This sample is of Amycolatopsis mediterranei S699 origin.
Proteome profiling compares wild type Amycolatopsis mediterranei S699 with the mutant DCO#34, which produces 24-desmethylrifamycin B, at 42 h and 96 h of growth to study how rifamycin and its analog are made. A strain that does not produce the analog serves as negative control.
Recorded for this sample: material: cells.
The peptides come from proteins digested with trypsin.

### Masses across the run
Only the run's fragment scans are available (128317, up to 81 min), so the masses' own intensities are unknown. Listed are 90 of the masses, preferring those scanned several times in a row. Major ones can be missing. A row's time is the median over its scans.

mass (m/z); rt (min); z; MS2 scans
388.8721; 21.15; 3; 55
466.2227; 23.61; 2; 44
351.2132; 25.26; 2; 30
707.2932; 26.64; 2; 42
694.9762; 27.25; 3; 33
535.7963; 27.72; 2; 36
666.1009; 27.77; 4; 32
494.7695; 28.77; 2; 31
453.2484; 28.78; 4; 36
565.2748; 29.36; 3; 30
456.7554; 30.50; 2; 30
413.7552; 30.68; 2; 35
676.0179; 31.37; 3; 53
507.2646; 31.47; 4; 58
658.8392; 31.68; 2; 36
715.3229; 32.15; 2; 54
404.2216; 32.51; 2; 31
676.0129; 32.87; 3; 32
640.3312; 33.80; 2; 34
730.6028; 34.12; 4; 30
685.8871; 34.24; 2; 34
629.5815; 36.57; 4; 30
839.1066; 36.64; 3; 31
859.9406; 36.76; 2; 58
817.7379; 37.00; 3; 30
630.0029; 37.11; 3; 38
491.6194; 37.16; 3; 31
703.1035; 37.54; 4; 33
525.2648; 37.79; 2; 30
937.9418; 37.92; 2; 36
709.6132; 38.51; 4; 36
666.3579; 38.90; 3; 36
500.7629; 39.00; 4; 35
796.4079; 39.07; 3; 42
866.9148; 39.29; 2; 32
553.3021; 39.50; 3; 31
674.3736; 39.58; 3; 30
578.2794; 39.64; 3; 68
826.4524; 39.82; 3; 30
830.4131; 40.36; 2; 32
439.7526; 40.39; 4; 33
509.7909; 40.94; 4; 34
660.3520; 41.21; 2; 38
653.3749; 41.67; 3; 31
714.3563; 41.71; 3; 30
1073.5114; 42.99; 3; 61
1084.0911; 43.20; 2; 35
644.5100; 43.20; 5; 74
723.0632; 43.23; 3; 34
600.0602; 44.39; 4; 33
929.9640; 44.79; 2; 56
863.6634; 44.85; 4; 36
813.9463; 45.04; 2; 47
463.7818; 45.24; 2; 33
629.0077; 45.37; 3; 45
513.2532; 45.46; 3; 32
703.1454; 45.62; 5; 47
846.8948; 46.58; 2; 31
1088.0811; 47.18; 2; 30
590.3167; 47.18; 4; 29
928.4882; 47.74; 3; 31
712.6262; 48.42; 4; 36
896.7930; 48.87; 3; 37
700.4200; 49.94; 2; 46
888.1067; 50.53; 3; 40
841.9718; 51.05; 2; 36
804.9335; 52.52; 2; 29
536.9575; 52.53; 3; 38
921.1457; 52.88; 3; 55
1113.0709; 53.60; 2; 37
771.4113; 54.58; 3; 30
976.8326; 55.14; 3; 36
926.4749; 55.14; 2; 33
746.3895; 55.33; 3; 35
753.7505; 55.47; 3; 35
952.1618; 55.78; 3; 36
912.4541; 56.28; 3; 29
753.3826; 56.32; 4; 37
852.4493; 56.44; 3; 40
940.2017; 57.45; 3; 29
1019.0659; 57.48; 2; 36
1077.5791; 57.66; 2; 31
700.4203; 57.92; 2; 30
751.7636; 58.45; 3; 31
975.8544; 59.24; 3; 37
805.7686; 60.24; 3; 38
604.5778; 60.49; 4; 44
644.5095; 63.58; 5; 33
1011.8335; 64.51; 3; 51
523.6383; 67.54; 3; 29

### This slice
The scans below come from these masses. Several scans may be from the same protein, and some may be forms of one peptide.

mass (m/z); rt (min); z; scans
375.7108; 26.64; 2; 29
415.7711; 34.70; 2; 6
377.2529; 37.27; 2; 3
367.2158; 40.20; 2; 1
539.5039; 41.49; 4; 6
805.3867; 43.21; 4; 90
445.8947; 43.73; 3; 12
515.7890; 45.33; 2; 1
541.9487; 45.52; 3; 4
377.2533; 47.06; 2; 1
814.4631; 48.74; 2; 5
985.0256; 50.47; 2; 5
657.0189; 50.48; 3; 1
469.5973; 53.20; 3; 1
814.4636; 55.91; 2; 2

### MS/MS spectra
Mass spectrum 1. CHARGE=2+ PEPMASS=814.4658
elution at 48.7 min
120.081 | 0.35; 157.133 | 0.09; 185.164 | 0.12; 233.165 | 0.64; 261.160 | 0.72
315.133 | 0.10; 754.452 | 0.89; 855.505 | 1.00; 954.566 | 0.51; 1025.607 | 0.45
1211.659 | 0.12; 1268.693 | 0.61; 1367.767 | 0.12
Interpretation: LFVGGEAVTPAGLQLR (0.90)
Source protein: Dipeptidyl-peptidase 4 (RAM_13660, A0A9R0U859)
Ion assignments: 120.081 [immonium F], 233.165 [a2+], 261.160 [b2+], 754.452 [y7+], 855.505 [y8+], 954.566 [y9+], 1025.607 [y10+], 1211.659 [y12+], 1268.693 [y13+], 1367.767 [y14+]

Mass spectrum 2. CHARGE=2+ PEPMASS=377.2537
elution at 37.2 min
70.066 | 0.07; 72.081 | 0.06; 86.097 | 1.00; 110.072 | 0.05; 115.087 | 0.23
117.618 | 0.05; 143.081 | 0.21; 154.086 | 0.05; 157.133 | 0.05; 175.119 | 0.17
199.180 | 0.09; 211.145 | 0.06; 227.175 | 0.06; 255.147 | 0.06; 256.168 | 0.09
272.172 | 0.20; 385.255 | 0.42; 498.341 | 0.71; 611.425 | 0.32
Interpretation: AALLLPR (0.95)
Source protein: Dipeptidyl-peptidase 4 (RAM_13660, A0A9R0U859)
Ion assignments: 70.066 [immonium P], 86.097 [immonium L/I], 115.087 [a2+], 143.081 [b2+], 175.119 [y1+], 199.180 [internal LL-CO], 211.145 [internal LP], 227.175 [internal LL], 255.147 [y2-NH3+], 256.168 [b3+], 272.172 [y2+], 385.255 [y3+], 498.341 [y4+], 611.425 [y5+]

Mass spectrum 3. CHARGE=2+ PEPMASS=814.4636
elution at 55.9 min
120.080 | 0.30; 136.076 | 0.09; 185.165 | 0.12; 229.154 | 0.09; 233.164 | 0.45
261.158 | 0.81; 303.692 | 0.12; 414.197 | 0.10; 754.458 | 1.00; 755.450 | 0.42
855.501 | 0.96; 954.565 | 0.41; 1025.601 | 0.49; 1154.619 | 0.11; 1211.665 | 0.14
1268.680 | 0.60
Same precursor as scan 1, but 7 min later. The peaks in common include that scan's b2+, y7+, y8+, y9+, y10+, y12+ and y13+.
Interpretation: LFVGGEAVTPAGLQLR (0.90)
Source protein: Dipeptidyl-peptidase 4 (RAM_13660, A0A9R0U859)
Ion assignments: 120.080 [immonium F], 233.164 [a2+], 261.158 [b2+], 754.458 [y7+], 855.501 [y8+], 954.565 [y9+], 1025.601 [y10+], 1211.665 [y12+], 1268.680 [y13+]

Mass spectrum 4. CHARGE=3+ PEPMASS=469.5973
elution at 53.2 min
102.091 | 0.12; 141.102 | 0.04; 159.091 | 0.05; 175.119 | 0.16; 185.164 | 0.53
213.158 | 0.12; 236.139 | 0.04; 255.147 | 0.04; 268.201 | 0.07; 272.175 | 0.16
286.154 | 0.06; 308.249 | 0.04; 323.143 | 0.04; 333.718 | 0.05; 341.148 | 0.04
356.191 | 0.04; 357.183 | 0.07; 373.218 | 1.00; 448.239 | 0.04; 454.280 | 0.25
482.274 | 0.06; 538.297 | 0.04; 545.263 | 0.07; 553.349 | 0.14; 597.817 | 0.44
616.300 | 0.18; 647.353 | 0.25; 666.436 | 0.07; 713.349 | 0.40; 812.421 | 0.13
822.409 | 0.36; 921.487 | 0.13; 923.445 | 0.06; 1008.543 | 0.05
Interpretation: unassigned

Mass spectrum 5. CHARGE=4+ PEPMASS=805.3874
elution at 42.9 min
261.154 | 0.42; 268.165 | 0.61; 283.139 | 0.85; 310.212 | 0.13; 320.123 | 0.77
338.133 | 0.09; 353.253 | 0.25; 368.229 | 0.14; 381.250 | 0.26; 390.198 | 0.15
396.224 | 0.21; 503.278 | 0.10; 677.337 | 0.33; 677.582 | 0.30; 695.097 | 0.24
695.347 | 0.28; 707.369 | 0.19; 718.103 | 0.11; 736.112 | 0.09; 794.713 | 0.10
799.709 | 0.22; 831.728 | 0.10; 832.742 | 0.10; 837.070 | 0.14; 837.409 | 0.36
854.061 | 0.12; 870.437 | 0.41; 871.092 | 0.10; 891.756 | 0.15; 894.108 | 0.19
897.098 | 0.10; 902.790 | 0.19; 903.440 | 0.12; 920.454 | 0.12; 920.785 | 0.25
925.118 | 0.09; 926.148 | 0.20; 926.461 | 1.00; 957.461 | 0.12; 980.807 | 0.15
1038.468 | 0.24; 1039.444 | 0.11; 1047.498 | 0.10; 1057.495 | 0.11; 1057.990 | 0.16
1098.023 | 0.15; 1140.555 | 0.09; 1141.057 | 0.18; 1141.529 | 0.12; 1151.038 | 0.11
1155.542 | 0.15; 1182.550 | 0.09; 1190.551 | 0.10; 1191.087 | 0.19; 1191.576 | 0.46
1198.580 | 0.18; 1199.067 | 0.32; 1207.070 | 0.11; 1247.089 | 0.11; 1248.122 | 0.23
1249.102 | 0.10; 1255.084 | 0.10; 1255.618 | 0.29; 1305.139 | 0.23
Interpretation: no peptide assigned

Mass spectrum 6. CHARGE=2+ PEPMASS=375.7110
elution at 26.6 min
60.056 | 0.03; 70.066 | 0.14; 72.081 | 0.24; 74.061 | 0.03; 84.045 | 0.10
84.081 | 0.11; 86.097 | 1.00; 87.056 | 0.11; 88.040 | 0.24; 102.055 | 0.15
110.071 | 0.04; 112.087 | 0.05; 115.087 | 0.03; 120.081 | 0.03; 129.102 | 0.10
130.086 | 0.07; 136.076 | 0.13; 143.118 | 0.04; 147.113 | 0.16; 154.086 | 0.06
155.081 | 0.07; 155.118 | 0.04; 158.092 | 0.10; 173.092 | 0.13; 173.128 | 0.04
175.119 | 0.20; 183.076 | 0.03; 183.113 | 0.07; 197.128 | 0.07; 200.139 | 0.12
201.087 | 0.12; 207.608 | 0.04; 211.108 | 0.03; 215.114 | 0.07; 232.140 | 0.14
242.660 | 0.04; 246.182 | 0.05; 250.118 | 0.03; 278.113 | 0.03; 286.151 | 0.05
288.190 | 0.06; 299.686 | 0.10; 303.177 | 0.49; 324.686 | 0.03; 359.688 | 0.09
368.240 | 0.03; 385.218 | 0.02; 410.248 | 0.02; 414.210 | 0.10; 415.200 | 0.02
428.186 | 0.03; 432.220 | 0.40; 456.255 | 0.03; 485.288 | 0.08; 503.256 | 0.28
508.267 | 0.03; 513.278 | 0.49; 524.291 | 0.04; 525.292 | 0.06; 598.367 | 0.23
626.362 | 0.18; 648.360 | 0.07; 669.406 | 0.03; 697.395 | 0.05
Interpretation: unassigned

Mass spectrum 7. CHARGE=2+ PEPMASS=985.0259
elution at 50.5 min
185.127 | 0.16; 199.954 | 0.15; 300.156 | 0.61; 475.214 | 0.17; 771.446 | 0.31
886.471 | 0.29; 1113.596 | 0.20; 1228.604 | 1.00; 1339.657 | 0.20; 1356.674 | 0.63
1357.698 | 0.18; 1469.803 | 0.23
Interpretation: LADVTLQDQVDALQAAAAR (0.90)
Source protein: Dipeptidyl-peptidase 4 (RAM_13660, A0A9R0U859)
Ion assignments: 185.127 [b2+], 300.156 [b3+], 771.446 [y8+], 886.471 [y9+], 1113.596 [y11+], 1228.604 [y12+], 1339.657 [y13-NH3+], 1356.674 [y13+]

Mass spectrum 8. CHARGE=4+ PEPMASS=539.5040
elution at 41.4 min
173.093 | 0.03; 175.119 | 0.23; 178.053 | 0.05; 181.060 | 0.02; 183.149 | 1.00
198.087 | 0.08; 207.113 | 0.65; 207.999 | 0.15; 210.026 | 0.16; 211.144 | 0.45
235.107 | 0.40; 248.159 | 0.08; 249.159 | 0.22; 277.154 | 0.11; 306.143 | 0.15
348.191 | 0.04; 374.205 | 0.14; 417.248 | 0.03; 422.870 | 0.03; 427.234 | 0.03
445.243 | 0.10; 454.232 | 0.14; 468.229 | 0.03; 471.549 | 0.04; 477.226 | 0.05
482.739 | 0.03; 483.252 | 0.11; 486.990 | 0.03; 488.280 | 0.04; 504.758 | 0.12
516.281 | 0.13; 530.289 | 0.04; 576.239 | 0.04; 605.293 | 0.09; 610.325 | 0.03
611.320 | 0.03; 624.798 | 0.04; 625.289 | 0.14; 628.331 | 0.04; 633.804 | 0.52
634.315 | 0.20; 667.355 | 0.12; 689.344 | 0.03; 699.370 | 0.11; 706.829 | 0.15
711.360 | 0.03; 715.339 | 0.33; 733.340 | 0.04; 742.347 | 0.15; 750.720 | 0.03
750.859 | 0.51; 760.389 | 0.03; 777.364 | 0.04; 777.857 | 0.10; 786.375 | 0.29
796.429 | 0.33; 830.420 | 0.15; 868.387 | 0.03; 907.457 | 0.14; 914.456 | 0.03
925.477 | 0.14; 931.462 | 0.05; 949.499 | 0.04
Interpretation: not identified

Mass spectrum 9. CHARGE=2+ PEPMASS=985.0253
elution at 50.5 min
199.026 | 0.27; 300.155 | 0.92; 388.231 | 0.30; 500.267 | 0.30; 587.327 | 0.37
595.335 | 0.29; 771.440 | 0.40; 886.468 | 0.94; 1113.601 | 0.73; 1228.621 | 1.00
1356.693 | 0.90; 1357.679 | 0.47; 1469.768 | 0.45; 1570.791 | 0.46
Same precursor as scan 7 and at about the same time. Recurring here: that scan's b3+, y8+, y9+, y11+, y12+ and y13+.
Interpretation: LADVTLQDQVDALQAAAAR (0.99)
Source protein: Dipeptidyl-peptidase 4 (RAM_13660, A0A9R0U859)
Ion assignments: 300.155 [b3+], 388.231 [y4+], 500.267 [b5+], 587.327 [y6+], 595.335 [b6-H2O+], 771.440 [y8+], 886.468 [y9+], 1113.601 [y11+], 1228.621 [y12+], 1356.693 [y13+], 1469.768 [y14+], 1570.791 [y15+]

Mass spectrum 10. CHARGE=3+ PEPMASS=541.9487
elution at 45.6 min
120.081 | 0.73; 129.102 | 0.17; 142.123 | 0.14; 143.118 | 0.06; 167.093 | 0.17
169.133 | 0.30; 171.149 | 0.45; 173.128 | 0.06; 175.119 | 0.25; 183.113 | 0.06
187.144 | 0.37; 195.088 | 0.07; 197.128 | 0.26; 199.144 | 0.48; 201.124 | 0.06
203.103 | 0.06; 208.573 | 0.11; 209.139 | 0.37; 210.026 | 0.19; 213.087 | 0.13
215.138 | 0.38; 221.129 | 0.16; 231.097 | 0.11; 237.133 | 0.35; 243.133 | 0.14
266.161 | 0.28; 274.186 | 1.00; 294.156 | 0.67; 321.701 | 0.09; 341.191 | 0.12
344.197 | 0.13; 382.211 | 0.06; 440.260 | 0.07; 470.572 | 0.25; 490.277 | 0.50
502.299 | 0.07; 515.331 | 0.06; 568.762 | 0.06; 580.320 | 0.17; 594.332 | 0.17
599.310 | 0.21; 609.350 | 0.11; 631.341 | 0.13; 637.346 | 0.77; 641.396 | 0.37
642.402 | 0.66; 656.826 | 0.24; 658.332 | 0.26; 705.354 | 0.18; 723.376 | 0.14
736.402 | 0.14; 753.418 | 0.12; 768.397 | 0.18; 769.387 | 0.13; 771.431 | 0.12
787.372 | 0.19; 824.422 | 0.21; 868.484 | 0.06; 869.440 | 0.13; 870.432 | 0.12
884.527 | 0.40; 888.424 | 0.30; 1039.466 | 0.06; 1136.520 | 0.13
Interpretation: LTPDGGTLTHEIDVR (0.99)
Source protein: DUF1579 domain-containing protein (RAM_44240, A0A9R0P6V0)
Ion assignments: 175.119 [y1+], 187.144 [a2+], 197.128 [b2-H2O+], 215.138 [b2+], 274.186 [y2+], 470.572 [y13+++], 502.299 [y4+], 599.310 [y11++], 631.341 [y5+], 656.826 [y12++], 705.354 [y13++], 768.397 [y6+], 869.440 [y7+]

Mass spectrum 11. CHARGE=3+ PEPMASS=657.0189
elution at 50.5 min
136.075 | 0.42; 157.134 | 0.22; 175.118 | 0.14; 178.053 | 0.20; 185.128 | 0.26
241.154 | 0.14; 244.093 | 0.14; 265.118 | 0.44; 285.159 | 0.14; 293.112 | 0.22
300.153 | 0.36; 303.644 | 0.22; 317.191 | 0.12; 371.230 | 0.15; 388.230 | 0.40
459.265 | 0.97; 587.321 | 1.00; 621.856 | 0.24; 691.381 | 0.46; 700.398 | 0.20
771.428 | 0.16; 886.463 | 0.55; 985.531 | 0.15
The same neutral mass as scan 9, at another charge and at about the same time. Shared peaks include scan 9's b3+, y4+, y6+, y8+ and y9+.
Interpretation: LADVTLQDQVDALQAAAAR (0.99)
Source protein: Dipeptidyl-peptidase 4 (RAM_13660, A0A9R0U859)
Ion assignments: 157.134 [a2+], 175.118 [y1+], 185.128 [b2+], 244.093 [internal QD], 300.153 [b3+], 317.191 [y3+], 388.230 [y4+], 459.265 [y5+], 587.321 [y6+], 700.398 [y7+], 771.428 [y8+], 886.463 [y9+], 985.531 [y10+]

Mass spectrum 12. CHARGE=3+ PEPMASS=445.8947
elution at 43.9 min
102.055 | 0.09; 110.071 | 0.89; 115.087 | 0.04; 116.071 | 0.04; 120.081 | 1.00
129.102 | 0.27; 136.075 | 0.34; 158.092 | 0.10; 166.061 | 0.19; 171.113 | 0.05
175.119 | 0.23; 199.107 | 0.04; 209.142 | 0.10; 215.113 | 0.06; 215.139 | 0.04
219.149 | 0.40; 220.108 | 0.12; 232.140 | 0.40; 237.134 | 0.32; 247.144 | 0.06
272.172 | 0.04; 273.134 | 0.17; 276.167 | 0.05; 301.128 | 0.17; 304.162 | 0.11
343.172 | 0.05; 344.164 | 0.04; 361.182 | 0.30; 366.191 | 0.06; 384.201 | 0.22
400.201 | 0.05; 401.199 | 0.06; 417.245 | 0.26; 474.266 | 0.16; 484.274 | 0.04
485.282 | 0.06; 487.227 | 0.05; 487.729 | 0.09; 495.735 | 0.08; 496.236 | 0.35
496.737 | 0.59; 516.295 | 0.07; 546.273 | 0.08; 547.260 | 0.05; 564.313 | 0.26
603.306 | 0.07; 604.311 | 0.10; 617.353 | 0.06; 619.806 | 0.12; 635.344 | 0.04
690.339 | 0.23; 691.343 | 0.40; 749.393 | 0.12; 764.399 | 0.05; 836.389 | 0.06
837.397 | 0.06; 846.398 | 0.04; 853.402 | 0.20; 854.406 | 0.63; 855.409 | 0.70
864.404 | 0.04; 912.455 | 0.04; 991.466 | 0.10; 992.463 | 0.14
Interpretation: not identified

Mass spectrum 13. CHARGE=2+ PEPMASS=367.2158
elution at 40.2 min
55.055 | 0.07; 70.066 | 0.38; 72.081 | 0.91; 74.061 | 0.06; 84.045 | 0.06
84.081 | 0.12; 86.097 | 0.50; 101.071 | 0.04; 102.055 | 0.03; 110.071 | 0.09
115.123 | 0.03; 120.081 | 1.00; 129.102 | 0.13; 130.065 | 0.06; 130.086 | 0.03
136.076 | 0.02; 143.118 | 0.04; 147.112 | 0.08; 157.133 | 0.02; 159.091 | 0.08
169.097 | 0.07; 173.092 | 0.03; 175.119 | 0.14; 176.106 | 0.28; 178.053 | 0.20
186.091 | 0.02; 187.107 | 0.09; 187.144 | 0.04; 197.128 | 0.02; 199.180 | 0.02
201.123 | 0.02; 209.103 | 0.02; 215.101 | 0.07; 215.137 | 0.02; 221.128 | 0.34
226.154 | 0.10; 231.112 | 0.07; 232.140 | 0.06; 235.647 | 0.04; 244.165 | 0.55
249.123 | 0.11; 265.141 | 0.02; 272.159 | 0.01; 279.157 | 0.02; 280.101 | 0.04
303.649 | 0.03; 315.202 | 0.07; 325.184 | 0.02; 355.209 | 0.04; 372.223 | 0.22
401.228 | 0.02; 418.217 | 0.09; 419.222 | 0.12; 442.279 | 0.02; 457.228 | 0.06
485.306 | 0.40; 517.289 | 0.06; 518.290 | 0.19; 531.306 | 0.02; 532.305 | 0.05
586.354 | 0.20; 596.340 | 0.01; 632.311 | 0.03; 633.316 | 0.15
Interpretation: FTLGAPK (0.99)
Source protein: Dipeptidyl-peptidase 4 (RAM_13660, A0A9R0U859)
Ion assignments: 70.066 [immonium P], 74.061 [immonium T], 84.081 [immonium K-NH3], 86.097 [immonium L/I], 120.081 [immonium F], 129.102 [y1-H2O+], 130.086 [y1-NH3+], 147.112 [y1+], 169.097 [internal AP], 187.144 [internal TL-CO], 197.128 [internal TL-H2O], 215.137 [internal TL], 221.128 [a2+], 226.154 [y2-H2O+], 231.112 [b2-H2O+], 244.165 [y2+], 249.123 [b2+], 272.159 [internal TLG], 315.202 [y3+], 372.223 [y4+], 485.306 [y5+], 586.354 [y6+]

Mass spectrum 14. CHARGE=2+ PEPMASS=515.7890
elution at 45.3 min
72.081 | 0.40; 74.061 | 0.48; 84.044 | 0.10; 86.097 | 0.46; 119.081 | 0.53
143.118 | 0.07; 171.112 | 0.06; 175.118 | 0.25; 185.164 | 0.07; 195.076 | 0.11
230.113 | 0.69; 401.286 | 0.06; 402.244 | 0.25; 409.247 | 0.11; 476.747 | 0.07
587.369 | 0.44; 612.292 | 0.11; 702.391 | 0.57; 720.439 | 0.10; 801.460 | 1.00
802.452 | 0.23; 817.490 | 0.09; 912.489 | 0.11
Interpretation: TQVDWLLR (0.99)
Source protein: Dipeptidyl-peptidase 4 (RAM_13660, A0A9R0U859)
Ion assignments: 72.081 [immonium V], 74.061 [a1+], 84.044 [immonium Q-NH3], 86.097 [immonium L/I], 175.118 [y1+], 230.113 [b2+], 401.286 [y3+], 587.369 [y4+], 702.391 [y5+], 801.460 [y6+], 912.489 [y7-NH3+]

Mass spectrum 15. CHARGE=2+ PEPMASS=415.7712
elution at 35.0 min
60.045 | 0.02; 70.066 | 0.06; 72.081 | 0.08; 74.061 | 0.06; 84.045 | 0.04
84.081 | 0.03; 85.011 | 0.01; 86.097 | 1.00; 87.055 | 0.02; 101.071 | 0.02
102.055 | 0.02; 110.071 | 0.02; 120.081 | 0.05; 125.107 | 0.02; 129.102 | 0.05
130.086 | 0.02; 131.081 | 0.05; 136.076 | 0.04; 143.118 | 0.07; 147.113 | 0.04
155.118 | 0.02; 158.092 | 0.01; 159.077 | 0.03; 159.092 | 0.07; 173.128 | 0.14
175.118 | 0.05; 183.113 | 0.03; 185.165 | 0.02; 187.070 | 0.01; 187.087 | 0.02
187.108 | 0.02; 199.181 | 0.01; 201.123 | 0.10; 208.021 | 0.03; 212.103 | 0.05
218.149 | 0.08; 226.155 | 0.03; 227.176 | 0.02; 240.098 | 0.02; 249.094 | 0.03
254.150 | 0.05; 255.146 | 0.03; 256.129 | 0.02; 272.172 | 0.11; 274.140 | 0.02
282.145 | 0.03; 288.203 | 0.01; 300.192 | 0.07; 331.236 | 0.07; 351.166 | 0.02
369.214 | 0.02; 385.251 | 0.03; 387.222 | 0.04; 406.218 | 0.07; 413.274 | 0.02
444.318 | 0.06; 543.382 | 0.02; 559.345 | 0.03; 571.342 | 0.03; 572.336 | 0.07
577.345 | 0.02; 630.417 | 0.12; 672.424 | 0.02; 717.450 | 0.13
Interpretation: LSSVLLAK (0.99)
Source protein: Dipeptidyl-peptidase 4 (RAM_13660, A0A9R0U859)
Ion assignments: 60.045 [immonium S], 72.081 [immonium V], 84.081 [immonium K-NH3], 86.097 [immonium L/I], 129.102 [y1-H2O+], 130.086 [y1-NH3+], 147.113 [y1+], 173.128 [a2+], 183.113 [b2-H2O+], 187.108 [internal SV], 199.181 [internal LL-CO], 201.123 [b2+], 218.149 [y2+], 227.176 [internal LL], 256.129 [internal SSV-H2O], 274.140 [internal SSV], 300.192 [internal SVL], 331.236 [y3+], 369.214 [b4-H2O+], 387.222 [b4+], 413.274 [internal SVLL], 444.318 [y4+], 543.382 [y5+], 630.417 [y6+], 717.450 [y7+]

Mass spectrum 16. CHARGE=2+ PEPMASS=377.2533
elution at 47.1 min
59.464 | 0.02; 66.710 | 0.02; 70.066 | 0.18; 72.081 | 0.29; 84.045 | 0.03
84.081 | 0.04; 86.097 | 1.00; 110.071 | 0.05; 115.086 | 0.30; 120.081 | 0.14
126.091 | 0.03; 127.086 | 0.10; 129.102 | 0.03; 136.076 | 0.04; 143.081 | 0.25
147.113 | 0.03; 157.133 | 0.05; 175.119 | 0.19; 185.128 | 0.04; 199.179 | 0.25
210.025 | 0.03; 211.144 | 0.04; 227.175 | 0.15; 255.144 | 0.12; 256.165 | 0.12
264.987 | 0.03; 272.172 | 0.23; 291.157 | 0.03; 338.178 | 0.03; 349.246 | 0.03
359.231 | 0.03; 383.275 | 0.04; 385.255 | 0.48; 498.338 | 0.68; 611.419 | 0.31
The same precursor as scan 2, but 10 min later. The peaks in common include that scan's b2+, b3+, y1+, y2+, y3+, y4+ and y5+.
Interpretation: AALLLPR (0.95)
Source protein: Dipeptidyl-peptidase 4 (RAM_13660, A0A9R0U859)
Ion assignments: 70.066 [immonium P], 86.097 [immonium L/I], 115.086 [a2+], 143.081 [b2+], 157.133 [internal AL-CO], 175.119 [y1+], 185.128 [internal AL], 199.179 [internal LL-CO], 211.144 [internal LP], 227.175 [internal LL], 255.144 [y2-NH3+], 256.165 [b3+], 272.172 [y2+], 385.255 [y3+], 498.338 [y4+], 611.419 [y5+]

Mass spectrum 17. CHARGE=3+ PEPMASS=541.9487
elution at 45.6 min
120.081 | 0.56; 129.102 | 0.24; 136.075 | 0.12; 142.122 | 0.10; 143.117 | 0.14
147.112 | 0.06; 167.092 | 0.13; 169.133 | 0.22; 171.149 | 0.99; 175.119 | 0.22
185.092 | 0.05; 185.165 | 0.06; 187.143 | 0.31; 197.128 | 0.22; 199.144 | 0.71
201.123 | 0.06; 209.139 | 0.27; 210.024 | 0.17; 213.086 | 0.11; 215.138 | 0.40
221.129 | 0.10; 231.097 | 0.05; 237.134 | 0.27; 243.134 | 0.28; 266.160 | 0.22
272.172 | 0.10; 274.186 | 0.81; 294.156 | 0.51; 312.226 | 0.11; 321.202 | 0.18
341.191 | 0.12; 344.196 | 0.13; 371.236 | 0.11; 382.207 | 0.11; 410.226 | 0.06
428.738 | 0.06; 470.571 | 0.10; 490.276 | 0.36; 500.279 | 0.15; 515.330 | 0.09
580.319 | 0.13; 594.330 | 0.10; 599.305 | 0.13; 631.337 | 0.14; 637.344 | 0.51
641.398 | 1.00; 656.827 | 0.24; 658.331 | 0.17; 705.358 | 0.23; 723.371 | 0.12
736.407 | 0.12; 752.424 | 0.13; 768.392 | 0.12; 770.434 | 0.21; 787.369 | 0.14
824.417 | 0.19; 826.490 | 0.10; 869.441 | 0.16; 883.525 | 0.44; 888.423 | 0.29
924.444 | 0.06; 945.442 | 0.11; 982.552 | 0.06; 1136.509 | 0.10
The same precursor as scan 10 and at about the same time. Recurring here: scan 10's y2+, y5+, y6+, y7+, y11++, y12++, y13++ and y13+++.
Interpretation: LTPDGGTLTHEIDVR (0.99)
Source protein: DUF1579 domain-containing protein (RAM_44240, A0A9R0P6V0)
Ion assignments: 175.119 [y1+], 187.143 [a2+], 197.128 [b2-H2O+], 215.138 [b2+], 274.186 [y2+], 470.571 [y13+++], 599.305 [y11++], 631.337 [y5+], 656.827 [y12++], 705.358 [y13++], 768.392 [y6+], 869.441 [y7+]

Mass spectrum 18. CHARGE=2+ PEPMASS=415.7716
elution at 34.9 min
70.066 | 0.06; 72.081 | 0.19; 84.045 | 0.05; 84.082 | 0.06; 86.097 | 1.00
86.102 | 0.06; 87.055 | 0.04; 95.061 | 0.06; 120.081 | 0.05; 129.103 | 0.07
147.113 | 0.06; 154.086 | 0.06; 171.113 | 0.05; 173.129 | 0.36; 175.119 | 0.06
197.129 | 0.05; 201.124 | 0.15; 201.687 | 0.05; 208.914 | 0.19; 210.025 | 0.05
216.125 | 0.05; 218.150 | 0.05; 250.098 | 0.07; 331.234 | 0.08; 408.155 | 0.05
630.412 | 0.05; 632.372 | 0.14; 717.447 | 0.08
The same precursor as scan 15 and at about the same time. Recurring here: scan 15's b2+, y1+, y2+, y3+, y6+ and y7+.
Interpretation: LSSVLLAK (0.98)
Source protein: Dipeptidyl-peptidase 4 (RAM_13660, A0A9R0U859)
Ion assignments: 72.081 [immonium V], 84.082 [immonium K-NH3], 86.097 [immonium L/I], 129.103 [y1-H2O+], 147.113 [y1+], 173.129 [a2+], 201.124 [b2+], 218.150 [y2+], 331.234 [y3+], 630.412 [y6+], 717.447 [y7+]

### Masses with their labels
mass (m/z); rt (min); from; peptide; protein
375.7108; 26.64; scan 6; unassigned; -
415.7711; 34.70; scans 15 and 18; LSSVLLAK; Dipeptidyl-peptidase 4 (A0A9R0U859)
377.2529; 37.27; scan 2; AALLLPR; Dipeptidyl-peptidase 4 (A0A9R0U859)
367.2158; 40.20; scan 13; FTLGAPK; Dipeptidyl-peptidase 4 (A0A9R0U859)
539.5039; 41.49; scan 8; unassigned; -
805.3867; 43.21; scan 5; unassigned; -
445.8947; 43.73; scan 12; unassigned; -
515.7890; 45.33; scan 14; TQVDWLLR; Dipeptidyl-peptidase 4 (A0A9R0U859)
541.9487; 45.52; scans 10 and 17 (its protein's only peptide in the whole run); LTPDGGTLTHEIDVR; DUF1579 domain-containing protein (A0A9R0P6V0) (rests on one peptide)
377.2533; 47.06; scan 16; AALLLPR; Dipeptidyl-peptidase 4 (A0A9R0U859)
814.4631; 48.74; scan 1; LFVGGEAVTPAGLQLR; Dipeptidyl-peptidase 4 (A0A9R0U859)
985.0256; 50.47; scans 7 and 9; LADVTLQDQVDALQAAAAR; Dipeptidyl-peptidase 4 (A0A9R0U859)
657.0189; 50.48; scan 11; LADVTLQDQVDALQAAAAR; Dipeptidyl-peptidase 4 (A0A9R0U859)
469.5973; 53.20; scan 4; unassigned; -
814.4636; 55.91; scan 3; LFVGGEAVTPAGLQLR; Dipeptidyl-peptidase 4 (A0A9R0U859)

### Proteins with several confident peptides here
- Scans 1, 2, 3, 7, 9, 11, 13, 14, 15, 16 and 18: 6 peptides of Dipeptidyl-peptidase 4 (RAM_13660, A0A9R0U859). These scans cover residues 19-25, 338-353, 454-460, 527-545, 646-653 and 682-689 of its 699 residues.